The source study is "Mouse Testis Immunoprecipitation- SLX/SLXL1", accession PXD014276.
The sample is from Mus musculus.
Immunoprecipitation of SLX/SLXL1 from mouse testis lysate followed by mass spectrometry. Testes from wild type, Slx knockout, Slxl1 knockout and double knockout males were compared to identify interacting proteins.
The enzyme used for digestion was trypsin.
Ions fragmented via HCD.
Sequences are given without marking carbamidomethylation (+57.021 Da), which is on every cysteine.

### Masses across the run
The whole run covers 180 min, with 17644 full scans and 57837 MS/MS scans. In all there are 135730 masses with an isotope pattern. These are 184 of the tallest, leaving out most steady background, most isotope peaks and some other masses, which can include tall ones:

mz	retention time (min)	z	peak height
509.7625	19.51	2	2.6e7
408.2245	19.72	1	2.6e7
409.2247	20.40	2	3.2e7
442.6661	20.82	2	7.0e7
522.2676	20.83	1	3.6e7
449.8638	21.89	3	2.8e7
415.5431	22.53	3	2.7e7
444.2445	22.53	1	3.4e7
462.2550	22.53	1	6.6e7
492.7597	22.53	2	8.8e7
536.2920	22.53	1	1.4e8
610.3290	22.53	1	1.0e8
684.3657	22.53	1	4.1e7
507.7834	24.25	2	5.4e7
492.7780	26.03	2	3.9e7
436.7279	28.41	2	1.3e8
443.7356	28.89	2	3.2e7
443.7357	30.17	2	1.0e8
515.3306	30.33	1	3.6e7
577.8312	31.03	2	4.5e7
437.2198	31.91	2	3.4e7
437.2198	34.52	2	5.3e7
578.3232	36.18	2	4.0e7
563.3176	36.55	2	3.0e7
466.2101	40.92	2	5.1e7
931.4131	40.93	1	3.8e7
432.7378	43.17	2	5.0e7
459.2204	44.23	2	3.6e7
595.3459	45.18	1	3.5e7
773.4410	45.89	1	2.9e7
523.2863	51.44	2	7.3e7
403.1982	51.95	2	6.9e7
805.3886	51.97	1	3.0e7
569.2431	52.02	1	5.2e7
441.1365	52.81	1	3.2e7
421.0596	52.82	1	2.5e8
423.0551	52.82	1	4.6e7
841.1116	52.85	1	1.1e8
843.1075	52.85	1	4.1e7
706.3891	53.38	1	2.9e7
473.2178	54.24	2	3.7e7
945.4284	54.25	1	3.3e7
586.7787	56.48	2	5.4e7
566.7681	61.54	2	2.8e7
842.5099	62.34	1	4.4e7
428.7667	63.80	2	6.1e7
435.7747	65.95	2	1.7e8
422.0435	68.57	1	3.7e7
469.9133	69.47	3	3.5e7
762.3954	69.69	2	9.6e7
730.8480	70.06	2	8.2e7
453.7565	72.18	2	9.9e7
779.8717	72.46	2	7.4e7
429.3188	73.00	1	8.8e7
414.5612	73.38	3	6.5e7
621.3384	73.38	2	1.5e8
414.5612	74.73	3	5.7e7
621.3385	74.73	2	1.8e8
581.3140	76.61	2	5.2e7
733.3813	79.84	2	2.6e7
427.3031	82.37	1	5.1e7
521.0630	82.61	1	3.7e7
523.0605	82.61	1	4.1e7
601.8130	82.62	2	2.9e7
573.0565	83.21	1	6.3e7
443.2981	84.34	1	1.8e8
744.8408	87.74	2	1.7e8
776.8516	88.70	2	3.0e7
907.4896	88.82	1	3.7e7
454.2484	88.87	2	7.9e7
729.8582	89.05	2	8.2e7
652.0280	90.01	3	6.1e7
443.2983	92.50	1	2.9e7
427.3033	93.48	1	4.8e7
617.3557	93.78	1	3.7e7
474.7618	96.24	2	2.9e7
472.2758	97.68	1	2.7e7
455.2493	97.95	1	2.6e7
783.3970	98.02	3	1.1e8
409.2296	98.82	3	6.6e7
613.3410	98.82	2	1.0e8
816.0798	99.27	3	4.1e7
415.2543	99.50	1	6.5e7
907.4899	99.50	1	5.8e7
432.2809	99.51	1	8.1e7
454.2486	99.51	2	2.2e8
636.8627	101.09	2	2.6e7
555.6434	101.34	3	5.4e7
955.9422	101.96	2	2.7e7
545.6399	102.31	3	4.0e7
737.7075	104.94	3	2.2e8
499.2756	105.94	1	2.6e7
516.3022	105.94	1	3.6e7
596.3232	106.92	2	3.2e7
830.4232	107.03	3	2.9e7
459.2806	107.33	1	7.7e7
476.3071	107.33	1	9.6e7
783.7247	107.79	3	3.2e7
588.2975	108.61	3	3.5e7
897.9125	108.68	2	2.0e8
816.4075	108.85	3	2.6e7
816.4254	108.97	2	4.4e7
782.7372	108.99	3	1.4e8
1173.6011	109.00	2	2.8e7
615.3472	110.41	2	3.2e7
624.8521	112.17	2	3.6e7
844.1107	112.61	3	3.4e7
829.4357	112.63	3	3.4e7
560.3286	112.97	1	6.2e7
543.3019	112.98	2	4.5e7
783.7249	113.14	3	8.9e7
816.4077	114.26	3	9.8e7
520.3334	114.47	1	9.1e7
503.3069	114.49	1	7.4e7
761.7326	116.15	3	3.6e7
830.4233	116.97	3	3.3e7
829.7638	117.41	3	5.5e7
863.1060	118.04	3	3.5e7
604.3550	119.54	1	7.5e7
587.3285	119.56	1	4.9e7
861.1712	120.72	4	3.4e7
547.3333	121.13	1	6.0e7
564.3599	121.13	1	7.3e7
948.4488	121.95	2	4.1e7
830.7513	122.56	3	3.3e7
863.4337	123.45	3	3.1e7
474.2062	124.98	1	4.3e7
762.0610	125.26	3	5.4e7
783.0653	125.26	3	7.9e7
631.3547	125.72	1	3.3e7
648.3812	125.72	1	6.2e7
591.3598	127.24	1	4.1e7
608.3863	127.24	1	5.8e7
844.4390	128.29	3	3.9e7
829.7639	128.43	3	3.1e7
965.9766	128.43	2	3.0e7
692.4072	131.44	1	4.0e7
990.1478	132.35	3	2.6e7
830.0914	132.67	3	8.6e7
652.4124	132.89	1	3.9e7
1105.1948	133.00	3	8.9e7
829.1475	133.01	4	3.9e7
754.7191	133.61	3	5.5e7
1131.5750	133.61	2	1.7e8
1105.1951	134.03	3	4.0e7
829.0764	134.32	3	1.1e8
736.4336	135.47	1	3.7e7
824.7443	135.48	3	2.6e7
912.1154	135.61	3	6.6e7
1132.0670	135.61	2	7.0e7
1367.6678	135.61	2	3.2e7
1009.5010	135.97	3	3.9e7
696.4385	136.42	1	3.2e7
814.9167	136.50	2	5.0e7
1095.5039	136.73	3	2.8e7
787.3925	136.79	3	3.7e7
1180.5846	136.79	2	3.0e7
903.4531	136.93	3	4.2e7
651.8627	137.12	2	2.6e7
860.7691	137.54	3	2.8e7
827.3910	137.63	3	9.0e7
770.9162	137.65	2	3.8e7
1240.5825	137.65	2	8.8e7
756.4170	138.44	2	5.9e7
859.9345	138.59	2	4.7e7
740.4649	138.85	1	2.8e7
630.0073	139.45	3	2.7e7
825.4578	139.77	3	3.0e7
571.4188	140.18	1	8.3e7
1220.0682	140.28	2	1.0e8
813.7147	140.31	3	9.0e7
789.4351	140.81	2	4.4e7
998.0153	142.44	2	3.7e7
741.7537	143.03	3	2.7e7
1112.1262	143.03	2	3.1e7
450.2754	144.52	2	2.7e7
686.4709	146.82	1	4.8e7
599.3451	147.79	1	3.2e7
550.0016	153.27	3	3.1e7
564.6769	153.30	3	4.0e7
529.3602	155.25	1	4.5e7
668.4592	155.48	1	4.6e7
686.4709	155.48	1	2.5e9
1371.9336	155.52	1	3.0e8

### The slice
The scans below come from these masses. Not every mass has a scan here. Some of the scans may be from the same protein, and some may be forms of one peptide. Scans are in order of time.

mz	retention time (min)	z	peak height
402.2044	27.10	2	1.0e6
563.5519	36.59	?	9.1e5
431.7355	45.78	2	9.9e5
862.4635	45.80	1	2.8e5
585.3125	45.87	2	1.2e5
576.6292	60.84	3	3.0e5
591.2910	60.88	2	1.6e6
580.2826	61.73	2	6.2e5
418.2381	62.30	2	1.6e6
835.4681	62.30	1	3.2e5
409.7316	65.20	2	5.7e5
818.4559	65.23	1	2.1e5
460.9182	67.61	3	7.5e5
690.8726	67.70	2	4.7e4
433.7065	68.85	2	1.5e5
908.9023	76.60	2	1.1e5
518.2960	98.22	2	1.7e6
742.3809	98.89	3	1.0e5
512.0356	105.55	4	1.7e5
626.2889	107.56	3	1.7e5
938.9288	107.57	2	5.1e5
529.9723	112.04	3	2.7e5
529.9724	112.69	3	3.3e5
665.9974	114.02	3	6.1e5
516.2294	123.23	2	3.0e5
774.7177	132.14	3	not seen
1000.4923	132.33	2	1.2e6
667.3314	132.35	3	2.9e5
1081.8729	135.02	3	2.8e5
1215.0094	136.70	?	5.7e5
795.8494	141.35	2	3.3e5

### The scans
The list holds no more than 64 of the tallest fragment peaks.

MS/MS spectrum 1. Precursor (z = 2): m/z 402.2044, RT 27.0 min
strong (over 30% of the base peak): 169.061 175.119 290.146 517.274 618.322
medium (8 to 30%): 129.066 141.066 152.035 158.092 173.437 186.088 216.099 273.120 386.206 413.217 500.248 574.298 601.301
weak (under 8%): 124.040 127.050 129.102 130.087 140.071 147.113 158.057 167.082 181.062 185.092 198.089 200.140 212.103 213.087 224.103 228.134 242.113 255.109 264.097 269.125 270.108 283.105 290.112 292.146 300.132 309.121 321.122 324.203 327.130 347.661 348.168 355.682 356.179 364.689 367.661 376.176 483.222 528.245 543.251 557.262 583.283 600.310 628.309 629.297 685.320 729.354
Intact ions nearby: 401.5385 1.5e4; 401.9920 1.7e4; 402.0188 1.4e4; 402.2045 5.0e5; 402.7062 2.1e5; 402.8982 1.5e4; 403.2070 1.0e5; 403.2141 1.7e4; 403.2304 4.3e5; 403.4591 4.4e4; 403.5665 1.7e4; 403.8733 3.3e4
Matches:
- GQTNLDR (60%)
- anything else (40%)
Matched peaks: 175.12 is y1 | 290.15 is y2 | 517.27 is y4 | 618.32 is y5 | 186.09 is b2 | 629.30 is b6 | 273.12 is y2-NH3 | 386.21 is y3-NH3 | 500.25 is y4-NH3 | 600.31 is y5-H2O | 601.30 is y5-NH3 | 729.35 is y6-NH3 | 364.69 is y6-H2O 2+ | 169.06 is b2-NH3 | 269.13 is b3-H2O | 270.11 is b3-NH3 | 158.09 is a2 | 198.09 is internal TN-H2O | 200.14 is internal NL-CO | 216.10 is internal TN | 228.13 is internal NL

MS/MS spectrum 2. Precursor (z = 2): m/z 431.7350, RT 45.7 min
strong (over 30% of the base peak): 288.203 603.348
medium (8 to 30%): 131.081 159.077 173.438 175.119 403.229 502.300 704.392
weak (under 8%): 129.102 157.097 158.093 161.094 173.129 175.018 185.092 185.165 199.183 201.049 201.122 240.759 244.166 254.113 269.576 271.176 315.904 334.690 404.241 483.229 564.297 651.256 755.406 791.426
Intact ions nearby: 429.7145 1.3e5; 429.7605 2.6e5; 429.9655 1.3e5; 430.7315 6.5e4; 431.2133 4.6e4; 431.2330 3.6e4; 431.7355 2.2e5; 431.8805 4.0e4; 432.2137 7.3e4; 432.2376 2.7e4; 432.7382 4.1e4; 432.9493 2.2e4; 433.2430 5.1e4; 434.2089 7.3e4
Matches:
- ASLESSLR (95%)
From: Uncharacterized protein (Rnf146, Q9CTM5)
Matched peaks: 175.12 is y1 | 288.20 is y2 | 704.39 is y6 | 791.43 is y7 | 159.08 is b2 | 158.09 is y1-NH3 | 271.18 is y2-NH3 | 131.08 is a2 | 244.17 is a3 | 173.13 is internal SL-CO | 201.12 is internal SL

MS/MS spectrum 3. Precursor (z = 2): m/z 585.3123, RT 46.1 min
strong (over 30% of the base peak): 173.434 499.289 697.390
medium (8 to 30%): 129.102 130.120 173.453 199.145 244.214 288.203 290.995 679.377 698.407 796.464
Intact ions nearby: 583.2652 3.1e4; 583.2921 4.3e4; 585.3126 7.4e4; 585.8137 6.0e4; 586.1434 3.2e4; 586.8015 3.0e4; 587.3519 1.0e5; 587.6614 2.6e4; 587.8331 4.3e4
Matches:
- GSTQVPTPPASK (90%)
From: Alpha-N-acetylgalactosaminide alpha-2,6-sialyltransferase 2 (St6galnac2, C0J8I2)
Matched peaks: 499.29 is y5 | 697.39 is y7 | 796.46 is y8 | 129.10 is y1-H2O | 679.38 is y7-H2O

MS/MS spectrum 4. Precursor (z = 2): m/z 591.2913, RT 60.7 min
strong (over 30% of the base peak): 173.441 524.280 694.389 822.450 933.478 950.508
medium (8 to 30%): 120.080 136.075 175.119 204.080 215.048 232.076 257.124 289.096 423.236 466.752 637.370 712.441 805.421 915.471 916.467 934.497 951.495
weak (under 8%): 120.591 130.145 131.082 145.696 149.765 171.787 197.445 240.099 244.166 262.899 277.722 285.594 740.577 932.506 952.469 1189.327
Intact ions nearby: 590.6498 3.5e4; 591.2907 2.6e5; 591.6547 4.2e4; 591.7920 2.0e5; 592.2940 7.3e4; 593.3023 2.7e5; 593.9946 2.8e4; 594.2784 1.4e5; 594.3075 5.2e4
Matches:
- ACQQGLTFTR (99%)
From: WD repeat-containing protein WRAP73 (Wrap73, Q9JM98)
Matched peaks: 175.12 is y1 | 423.24 is y3 | 524.28 is y4 | 637.37 is y5 | 694.39 is y6 | 822.45 is y7 | 950.51 is y8 | 232.08 is b2 | 805.42 is y7-NH3 | 932.51 is y8-H2O | 933.48 is y8-NH3 | 466.75 is y8-H2O 2+ | 204.08 is a2 | 257.12 is internal QQ | 289.10 is internal CQ | 120.08 is imm. F

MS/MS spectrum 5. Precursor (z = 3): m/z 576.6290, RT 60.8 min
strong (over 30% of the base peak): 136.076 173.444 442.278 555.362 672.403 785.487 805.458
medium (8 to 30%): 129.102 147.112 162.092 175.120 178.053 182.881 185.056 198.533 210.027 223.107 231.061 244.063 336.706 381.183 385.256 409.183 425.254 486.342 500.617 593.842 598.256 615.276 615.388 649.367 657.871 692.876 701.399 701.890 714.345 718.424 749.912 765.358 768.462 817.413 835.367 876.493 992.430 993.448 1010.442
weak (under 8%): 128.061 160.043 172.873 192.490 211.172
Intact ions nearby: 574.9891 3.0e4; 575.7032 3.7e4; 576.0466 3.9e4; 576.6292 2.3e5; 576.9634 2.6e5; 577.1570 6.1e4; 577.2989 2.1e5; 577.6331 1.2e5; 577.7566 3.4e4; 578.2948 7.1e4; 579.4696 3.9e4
Matches:
- SPSHSPATSASYIGPIR (99%)
From: Alpha-N-acetylgalactosaminide alpha-2,6-sialyltransferase 2 (St6galnac2, C0J8I2)
Matched peaks: 175.12 is y1 | 385.26 is y3 | 442.28 is y4 | 555.36 is y5 | 718.42 is y6 | 805.46 is y7 | 876.49 is y8 | 409.18 is b4 | 765.36 is b8 | 425.25 is y4-NH3 | 701.40 is y6-NH3 | 136.08 is imm. Y

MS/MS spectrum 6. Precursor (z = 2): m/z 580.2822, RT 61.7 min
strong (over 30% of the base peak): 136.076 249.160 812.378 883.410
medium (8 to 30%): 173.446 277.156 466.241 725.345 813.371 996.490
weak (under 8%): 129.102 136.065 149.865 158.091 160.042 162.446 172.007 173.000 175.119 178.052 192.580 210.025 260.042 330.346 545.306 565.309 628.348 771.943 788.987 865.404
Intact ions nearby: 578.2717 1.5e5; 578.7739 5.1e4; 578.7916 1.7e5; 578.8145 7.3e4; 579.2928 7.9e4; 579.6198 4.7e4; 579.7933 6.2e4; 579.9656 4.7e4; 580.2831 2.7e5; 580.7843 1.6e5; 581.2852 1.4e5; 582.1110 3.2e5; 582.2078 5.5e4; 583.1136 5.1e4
Matches:
- YLASCVQYR (99%)
From: WD repeat-containing protein WRAP73 (Wrap73, Q9JM98)
Matched peaks: 175.12 is y1 | 466.24 is y3 | 565.31 is y4 | 725.35 is y5 | 812.38 is y6 | 883.41 is y7 | 996.49 is y8 | 277.16 is b2 | 158.09 is y1-NH3 | 865.40 is y7-H2O | 249.16 is a2 | 136.08 is imm. Y

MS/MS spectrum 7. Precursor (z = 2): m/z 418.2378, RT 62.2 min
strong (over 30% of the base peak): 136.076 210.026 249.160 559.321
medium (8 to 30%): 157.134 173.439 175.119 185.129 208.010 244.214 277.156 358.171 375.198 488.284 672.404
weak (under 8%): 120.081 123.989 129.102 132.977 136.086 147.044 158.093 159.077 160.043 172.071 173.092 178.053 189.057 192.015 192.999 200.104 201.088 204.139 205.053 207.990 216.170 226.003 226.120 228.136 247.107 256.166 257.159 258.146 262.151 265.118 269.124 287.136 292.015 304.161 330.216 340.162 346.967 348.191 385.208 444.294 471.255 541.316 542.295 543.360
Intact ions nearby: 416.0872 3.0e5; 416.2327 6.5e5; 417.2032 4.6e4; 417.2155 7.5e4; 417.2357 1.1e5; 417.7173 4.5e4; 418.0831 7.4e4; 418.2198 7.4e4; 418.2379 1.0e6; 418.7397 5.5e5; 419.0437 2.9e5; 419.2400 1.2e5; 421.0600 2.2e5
Matches:
- YLALAER (99%)
From: WD repeat-containing protein WRAP73 (Wrap73, Q9JM98)
Matched peaks: 175.12 is y1 | 304.16 is y2 | 375.20 is y3 | 488.28 is y4 | 559.32 is y5 | 672.40 is y6 | 277.16 is b2 | 348.19 is b3 | 158.09 is y1-NH3 | 287.14 is y2-NH3 | 358.17 is y3-NH3 | 471.26 is y4-NH3 | 542.30 is y5-NH3 | 249.16 is a2 | 157.13 is internal LA-CO | 173.09 is internal AE-CO | 185.13 is internal LA | 201.09 is internal AE | 256.17 is internal ALA | 385.21 is internal ALAE | 136.08 is imm. Y

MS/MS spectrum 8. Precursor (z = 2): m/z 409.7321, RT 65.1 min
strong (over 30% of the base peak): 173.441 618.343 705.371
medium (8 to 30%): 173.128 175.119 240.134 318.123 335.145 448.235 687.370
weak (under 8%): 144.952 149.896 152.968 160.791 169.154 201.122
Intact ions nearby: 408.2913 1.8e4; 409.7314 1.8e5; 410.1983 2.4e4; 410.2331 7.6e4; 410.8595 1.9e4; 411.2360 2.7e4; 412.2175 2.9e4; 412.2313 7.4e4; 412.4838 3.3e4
Matches:
- LSGLLCR (99%)
From: WD repeat-containing protein WRAP73 (Wrap73, Q9JM98)
Matched peaks: 175.12 is y1 | 335.15 is y2 | 448.24 is y3 | 618.34 is y5 | 705.37 is y6 | 201.12 is b2 | 318.12 is y2-NH3 | 687.37 is y6-H2O | 240.13 is b3-H2O | 173.13 is a2

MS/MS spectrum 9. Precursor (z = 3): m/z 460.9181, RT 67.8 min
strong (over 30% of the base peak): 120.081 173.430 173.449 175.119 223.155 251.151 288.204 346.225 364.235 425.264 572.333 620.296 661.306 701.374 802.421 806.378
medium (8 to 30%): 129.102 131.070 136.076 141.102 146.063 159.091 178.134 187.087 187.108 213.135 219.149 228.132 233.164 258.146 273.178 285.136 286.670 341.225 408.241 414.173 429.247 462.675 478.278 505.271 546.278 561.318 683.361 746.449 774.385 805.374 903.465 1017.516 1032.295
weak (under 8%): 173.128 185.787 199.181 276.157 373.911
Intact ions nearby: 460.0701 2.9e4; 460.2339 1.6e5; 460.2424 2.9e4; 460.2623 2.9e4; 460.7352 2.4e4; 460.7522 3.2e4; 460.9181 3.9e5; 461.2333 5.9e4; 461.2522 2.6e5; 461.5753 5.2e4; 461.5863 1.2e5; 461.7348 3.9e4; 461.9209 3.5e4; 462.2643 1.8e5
Matches:
- HILNTTEFHLR (99%)
From: WD repeat-containing protein WRAP73 (Wrap73, Q9JM98)
Matched peaks: 175.12 is y1 | 288.20 is y2 | 425.26 is y3 | 213.14 is y3 2+ | 572.33 is y4 | 286.67 is y4 2+ | 701.37 is y5 | 802.42 is y6 | 903.47 is y7 | 1017.52 is y8 | 251.15 is b2 | 364.24 is b3 | 478.28 is b4 | 683.36 is y5-H2O | 346.23 is b3-H2O | 561.32 is b5-H2O | 223.16 is a2 | 285.14 is internal FH | 120.08 is imm. F

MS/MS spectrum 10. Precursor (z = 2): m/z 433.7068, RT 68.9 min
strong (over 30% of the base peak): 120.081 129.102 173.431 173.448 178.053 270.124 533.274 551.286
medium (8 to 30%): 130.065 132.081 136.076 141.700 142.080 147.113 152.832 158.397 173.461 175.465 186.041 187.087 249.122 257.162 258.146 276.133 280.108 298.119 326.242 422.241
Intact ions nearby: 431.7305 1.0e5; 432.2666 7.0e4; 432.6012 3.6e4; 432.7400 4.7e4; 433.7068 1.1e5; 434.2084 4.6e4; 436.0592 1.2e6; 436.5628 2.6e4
Matches: unidentified

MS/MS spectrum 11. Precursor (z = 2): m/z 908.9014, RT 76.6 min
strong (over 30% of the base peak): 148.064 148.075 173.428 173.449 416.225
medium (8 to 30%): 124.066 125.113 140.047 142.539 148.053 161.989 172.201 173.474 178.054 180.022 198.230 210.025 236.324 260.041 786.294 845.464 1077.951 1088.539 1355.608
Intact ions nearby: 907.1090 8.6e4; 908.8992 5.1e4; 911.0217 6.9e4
Matches:
- [Gln->pyro-Glu]-QGSETDQGADGTTGIPGSR (60%)
- anything else (40%)
From: CDK5 regulatory subunit associated protein 2 (Cdk5rap2, Q5SP75), if the peptide is right
Matched peaks: 416.23 is y4 | 845.46 is y9 | 1088.54 is y12 | 786.29 is b8

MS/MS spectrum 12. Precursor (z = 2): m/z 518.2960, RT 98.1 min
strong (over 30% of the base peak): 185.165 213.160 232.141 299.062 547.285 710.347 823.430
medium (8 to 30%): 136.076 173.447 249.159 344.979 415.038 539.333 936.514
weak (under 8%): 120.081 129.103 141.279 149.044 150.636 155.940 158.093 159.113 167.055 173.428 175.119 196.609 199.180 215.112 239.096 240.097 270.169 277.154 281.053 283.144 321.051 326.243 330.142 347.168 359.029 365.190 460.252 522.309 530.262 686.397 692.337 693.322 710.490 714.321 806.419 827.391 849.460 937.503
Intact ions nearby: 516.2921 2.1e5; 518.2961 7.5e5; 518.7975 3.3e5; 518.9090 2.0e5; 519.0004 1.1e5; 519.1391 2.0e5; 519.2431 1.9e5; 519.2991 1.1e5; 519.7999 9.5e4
Matches:
- VLLYSLDGR (99%)
From: WD repeat-containing protein WRAP73 (Wrap73, Q9JM98)
Matched peaks: 175.12 is y1 | 232.14 is y2 | 347.17 is y3 | 460.25 is y4 | 547.29 is y5 | 710.35 is y6 | 823.43 is y7 | 936.51 is y8 | 213.16 is b2 | 326.24 is b3 | 158.09 is y1-NH3 | 215.11 is y2-NH3 | 330.14 is y3-NH3 | 530.26 is y5-NH3 | 692.34 is y6-H2O | 693.32 is y6-NH3 | 185.17 is a2 | 249.16 is internal LY-CO | 277.15 is internal LY | 136.08 is imm. Y

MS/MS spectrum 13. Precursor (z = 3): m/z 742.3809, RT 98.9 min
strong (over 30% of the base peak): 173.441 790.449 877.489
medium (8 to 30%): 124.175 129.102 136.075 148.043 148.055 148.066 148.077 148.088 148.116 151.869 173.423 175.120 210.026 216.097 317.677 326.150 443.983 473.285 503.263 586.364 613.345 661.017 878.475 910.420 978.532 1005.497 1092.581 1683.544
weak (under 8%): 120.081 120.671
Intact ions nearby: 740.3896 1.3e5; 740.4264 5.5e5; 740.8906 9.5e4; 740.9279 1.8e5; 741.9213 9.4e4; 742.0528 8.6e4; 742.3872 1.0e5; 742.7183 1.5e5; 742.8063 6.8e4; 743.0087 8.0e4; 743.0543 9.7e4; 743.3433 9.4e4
Matches:
- LPIHDVDSQQNTSGFLGLQR (90%)
From: Dickkopf-like protein 1 (Dkkl1, Q9QZL9)
Matched peaks: 175.12 is y1 | 473.29 is y4 | 586.36 is y5 | 790.45 is y7 | 877.49 is y8 | 978.53 is y9 | 1092.58 is y10 | 1005.50 is b9 | 503.26 is b9 2+ | 120.08 is imm. F

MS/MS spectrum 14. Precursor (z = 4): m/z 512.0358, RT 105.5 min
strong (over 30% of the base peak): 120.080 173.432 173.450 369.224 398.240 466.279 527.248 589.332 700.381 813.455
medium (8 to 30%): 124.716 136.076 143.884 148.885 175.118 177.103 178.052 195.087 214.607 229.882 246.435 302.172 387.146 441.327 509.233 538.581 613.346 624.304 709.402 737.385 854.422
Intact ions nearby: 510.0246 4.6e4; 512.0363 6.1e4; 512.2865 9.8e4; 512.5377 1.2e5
Matches:
- EAEKSPLLGLGHLSFPPPR (90%)
From: WD repeat-containing protein WRAP73 (Wrap73, Q9JM98)
Matched peaks: 175.12 is y1 | 369.22 is y3 | 466.28 is y4 | 613.35 is y5 | 700.38 is y6 | 813.46 is y7 | 589.33 is y11 2+ | 527.25 is b5-H2O | 624.30 is b6-H2O | 737.39 is b7-H2O | 195.09 is internal GH | 120.08 is imm. F

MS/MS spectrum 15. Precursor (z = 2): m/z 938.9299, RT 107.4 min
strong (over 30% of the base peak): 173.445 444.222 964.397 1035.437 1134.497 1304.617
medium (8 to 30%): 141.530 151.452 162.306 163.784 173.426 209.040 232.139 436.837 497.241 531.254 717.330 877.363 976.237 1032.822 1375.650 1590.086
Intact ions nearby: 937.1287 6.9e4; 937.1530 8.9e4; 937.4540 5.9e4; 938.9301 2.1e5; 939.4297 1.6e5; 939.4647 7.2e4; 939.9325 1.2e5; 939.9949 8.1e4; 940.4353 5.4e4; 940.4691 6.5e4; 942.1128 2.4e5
Matches:
- IDEGSAGLVASCWSPDGR (99%)
From: WD repeat-containing protein WRAP73 (Wrap73, Q9JM98)
Matched peaks: 232.14 is y2 | 444.22 is y4 | 531.25 is y5 | 717.33 is y6 | 877.36 is y7 | 964.40 is y8 | 1035.44 is y9 | 1134.50 is y10 | 1304.62 is y12 | 1375.65 is y13

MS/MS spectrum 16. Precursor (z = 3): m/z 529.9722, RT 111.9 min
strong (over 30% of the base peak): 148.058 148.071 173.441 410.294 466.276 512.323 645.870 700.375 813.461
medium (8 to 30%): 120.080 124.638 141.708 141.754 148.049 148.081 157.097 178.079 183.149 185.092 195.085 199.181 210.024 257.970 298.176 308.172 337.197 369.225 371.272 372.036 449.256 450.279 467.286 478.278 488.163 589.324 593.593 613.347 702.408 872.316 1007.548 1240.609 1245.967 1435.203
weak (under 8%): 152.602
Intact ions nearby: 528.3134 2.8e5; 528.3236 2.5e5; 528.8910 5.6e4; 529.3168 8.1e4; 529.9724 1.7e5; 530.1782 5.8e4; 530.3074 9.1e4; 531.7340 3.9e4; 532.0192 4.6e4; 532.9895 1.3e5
Against scan 14, this peptide measures about 457.22 Da lighter. Recurring here: that scan's y3, y4, y5, y6, y7 and y11 2+.
Matches:
- SPLLGLGHLSFPPPR (99%)
From: WD repeat-containing protein WRAP73 (Wrap73, Q9JM98)
Matched peaks: 369.23 is y3 | 466.28 is y4 | 613.35 is y5 | 700.38 is y6 | 813.46 is y7 | 1007.55 is y9 | 589.32 is y11 2+ | 645.87 is y12 2+ | 702.41 is y13 2+ | 185.09 is b2 | 298.18 is b3 | 449.26 is y4-NH3 | 157.10 is a2 | 308.17 is internal LGH | 120.08 is imm. F

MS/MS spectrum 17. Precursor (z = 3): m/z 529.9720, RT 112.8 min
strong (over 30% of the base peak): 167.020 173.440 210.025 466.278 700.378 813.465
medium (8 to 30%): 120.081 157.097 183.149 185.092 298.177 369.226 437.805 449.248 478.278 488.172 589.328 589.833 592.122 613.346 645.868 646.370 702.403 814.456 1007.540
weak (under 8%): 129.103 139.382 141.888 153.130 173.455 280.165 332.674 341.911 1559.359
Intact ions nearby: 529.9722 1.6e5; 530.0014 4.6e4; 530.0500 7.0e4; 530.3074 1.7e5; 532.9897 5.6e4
The same precursor as scan 16. Recurring here: scan 16's y3, y4, y5, y6, y7, y9, y11 2+ and y12 2+.
Matches:
- SPLLGLGHLSFPPPR (99%)
From: WD repeat-containing protein WRAP73 (Wrap73, Q9JM98)
Matched peaks: 369.23 is y3 | 466.28 is y4 | 613.35 is y5 | 700.38 is y6 | 813.47 is y7 | 1007.54 is y9 | 589.33 is y11 2+ | 645.87 is y12 2+ | 185.09 is b2 | 298.18 is b3 | 449.25 is y4-NH3 | 280.17 is b3-H2O | 157.10 is a2 | 120.08 is imm. F | 589.83 is y11 2+ 13C

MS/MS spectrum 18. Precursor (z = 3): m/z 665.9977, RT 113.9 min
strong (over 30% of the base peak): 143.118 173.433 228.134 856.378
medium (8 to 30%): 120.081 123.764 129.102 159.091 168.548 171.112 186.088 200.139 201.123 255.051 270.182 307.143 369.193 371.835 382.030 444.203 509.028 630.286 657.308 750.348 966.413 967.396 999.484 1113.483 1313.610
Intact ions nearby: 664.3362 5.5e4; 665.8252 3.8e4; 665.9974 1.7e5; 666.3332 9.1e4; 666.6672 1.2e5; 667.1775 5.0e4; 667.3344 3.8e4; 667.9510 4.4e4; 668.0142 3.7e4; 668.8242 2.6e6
Matches:
- GLVQVWSLEQPEWHCK (99%)
From: WD repeat-containing protein WRAP73 (Wrap73, Q9JM98)
Matched peaks: 307.14 is y2 | 444.20 is y3 | 630.29 is y4 | 856.38 is y6 | 1113.48 is y8 | 1313.61 is y10 | 657.31 is y10 2+ | 750.35 is y11 2+ | 171.11 is b2 | 270.18 is b3 | 129.10 is y1-H2O | 966.41 is y7-H2O | 967.40 is y7-NH3 | 143.12 is a2 | 200.14 is internal VQ-CO | 201.12 is internal SL | 228.13 is internal VQ | 159.09 is imm. W

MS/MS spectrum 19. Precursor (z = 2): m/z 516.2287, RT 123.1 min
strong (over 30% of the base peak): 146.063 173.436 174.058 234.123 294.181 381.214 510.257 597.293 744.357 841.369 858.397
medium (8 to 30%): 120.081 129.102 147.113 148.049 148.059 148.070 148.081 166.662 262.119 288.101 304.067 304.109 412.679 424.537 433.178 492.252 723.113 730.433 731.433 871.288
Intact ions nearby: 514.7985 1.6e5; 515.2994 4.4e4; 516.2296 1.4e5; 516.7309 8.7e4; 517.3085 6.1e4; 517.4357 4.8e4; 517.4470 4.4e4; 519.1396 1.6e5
Matches:
- [Acetyl]-MNFSESFK (99%)
From: WD repeat-containing protein WRAP73 (Wrap73, Q9JM98)
Matched peaks: 147.11 is y1 | 294.18 is y2 | 381.21 is y3 | 510.26 is y4 | 597.29 is y5 | 744.36 is y6 | 858.40 is y7 | 174.06 is b1 | 288.10 is b2 | 129.10 is y1-H2O | 492.25 is y4-H2O | 841.37 is y7-NH3 | 146.06 is a1 | 234.12 is internal NF-CO | 262.12 is internal NF | 120.08 is imm. F

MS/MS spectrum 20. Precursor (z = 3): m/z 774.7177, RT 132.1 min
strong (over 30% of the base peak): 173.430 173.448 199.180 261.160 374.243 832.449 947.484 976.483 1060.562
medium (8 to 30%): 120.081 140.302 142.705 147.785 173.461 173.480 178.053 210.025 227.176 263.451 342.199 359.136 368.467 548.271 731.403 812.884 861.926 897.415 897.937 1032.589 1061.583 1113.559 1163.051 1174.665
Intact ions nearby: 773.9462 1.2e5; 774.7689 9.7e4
Matches: no peptide assigned

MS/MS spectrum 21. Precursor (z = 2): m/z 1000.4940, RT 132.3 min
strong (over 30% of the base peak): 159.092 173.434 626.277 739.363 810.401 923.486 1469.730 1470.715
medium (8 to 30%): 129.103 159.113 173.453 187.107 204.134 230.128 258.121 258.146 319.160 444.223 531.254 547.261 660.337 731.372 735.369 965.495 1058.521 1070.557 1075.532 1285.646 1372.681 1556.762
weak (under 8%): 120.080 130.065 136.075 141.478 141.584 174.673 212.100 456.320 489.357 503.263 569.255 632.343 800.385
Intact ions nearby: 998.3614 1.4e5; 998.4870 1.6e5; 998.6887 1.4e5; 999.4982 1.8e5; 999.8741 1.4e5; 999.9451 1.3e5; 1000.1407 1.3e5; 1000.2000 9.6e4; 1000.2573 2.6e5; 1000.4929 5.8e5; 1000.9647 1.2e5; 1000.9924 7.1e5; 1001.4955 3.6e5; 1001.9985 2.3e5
Matches:
- SVAWSPSSQFLAIGSYDGK (99%)
From: WD repeat-containing protein WRAP73 (Wrap73, Q9JM98)
Matched peaks: 204.13 is y2 | 319.16 is y3 | 569.26 is y5 | 626.28 is y6 | 739.36 is y7 | 810.40 is y8 | 923.49 is y9 | 1070.56 is y10 | 1285.65 is y12 | 1372.68 is y13 | 1469.73 is y14 | 735.37 is y14 2+ | 1556.76 is y15 | 187.11 is b2 | 258.15 is b3 | 444.22 is b4 | 531.25 is b5 | 129.10 is y1-H2O | 159.11 is a2 | 503.26 is a5 | 660.34 is internal PSSQFL | 120.08 is imm. F | 136.08 is imm. Y | 159.09 is imm. W

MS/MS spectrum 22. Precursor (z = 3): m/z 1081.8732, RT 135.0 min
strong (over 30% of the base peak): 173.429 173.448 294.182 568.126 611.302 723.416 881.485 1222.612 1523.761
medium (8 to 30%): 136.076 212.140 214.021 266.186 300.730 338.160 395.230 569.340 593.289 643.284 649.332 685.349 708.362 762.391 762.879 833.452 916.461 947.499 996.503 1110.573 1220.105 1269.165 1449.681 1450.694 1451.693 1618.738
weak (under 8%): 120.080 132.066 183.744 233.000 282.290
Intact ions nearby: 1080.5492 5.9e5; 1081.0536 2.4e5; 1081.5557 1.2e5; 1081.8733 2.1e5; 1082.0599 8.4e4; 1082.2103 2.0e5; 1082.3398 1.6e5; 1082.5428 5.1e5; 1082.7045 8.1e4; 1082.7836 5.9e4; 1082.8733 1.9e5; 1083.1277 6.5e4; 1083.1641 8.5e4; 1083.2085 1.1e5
Matches: unassigned

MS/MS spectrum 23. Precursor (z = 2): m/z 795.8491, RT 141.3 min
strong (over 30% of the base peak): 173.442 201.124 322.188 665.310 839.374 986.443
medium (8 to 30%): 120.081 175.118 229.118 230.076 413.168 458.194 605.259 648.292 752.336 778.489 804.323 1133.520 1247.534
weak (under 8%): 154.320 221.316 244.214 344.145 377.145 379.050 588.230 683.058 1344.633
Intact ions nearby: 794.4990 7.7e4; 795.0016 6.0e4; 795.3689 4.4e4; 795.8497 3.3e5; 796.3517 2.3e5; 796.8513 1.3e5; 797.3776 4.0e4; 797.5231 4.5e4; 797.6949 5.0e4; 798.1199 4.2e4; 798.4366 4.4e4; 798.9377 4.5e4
Matches:
- DLDNFFSSPMDFR (99%)
From: Dickkopf-like protein 1 (Dkkl1, Q9QZL9)
Matched peaks: 175.12 is y1 | 322.19 is y2 | 665.31 is y5 | 986.44 is y8 | 1133.52 is y9 | 1247.53 is y10 | 229.12 is b2 | 344.15 is b3 | 458.19 is b4 | 605.26 is b5 | 752.34 is b6 | 839.37 is b7 | 648.29 is y5-NH3 | 588.23 is b5-NH3 | 201.12 is a2 | 230.08 is internal DN | 377.15 is internal DNF | 120.08 is imm. F

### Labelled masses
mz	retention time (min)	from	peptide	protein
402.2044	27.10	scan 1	GQTNLDR (uncertain)	-
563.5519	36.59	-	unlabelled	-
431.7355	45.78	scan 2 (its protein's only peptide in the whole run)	ASLESSLR	Rnf146 (rests on one peptide)
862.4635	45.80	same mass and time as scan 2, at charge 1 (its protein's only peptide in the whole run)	ASLESSLR	Rnf146 (rests on one peptide)
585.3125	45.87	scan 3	GSTQVPTPPASK	St6galnac2
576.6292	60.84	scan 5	SPSHSPATSASYIGPIR	St6galnac2
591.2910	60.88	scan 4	ACQQGLTFTR	Wrap73
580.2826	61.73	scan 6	YLASCVQYR	Wrap73
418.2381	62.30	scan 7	YLALAER	Wrap73
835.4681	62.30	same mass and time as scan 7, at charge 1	YLALAER	Wrap73
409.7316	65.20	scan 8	LSGLLCR	Wrap73
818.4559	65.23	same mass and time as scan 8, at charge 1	LSGLLCR	Wrap73
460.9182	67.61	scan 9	HILNTTEFHLR	Wrap73
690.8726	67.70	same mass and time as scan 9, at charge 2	HILNTTEFHLR	Wrap73
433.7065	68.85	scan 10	unlabelled	-
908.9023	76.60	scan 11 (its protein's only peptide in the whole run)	[Gln->pyro-Glu]-QGSETDQGADGTTGIPGSR (uncertain)	Cdk5rap2, if the peptide is right (rests on one peptide)
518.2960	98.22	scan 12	VLLYSLDGR	Wrap73
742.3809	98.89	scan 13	LPIHDVDSQQNTSGFLGLQR	Dkkl1
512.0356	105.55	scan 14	EAEKSPLLGLGHLSFPPPR	Wrap73
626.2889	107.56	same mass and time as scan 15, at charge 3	IDEGSAGLVASCWSPDGR	Wrap73
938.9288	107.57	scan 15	IDEGSAGLVASCWSPDGR	Wrap73
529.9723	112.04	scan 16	SPLLGLGHLSFPPPR	Wrap73
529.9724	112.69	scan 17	SPLLGLGHLSFPPPR	Wrap73
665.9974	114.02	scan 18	GLVQVWSLEQPEWHCK	Wrap73
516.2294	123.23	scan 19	[Acetyl]-MNFSESFK	Wrap73
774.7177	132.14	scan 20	unlabelled	-
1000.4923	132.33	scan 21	SVAWSPSSQFLAIGSYDGK	Wrap73
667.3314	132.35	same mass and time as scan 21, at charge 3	SVAWSPSSQFLAIGSYDGK	Wrap73
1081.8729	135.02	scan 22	unlabelled	-
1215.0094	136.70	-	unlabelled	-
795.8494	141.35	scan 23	DLDNFFSSPMDFR	Dkkl1

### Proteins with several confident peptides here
- Scans 3 and 5: 2 peptides of Alpha-N-acetylgalactosaminide alpha-2,6-sialyltransferase 2 (St6galnac2, C0J8I2). These scans cover residues 86-97 and 122-138 of its 289 residues.
- Scans 4, 6, 7, 8, 9, 12, 14, 15, 16, 17, 18, 19 and 21: 12 peptides of WD repeat-containing protein WRAP73 (Wrap73, Q9JM98). These scans cover residues 1-15, 22-30, 71-115, 134-143, 147-153, 204-212, 228-246 and 277-295 of its 462 residues.
- Scans 13 and 23: 2 peptides of Dickkopf-like protein 1 (Dkkl1, Q9QZL9). These scans cover residues 21-40 and 57-69 of its 230 residues.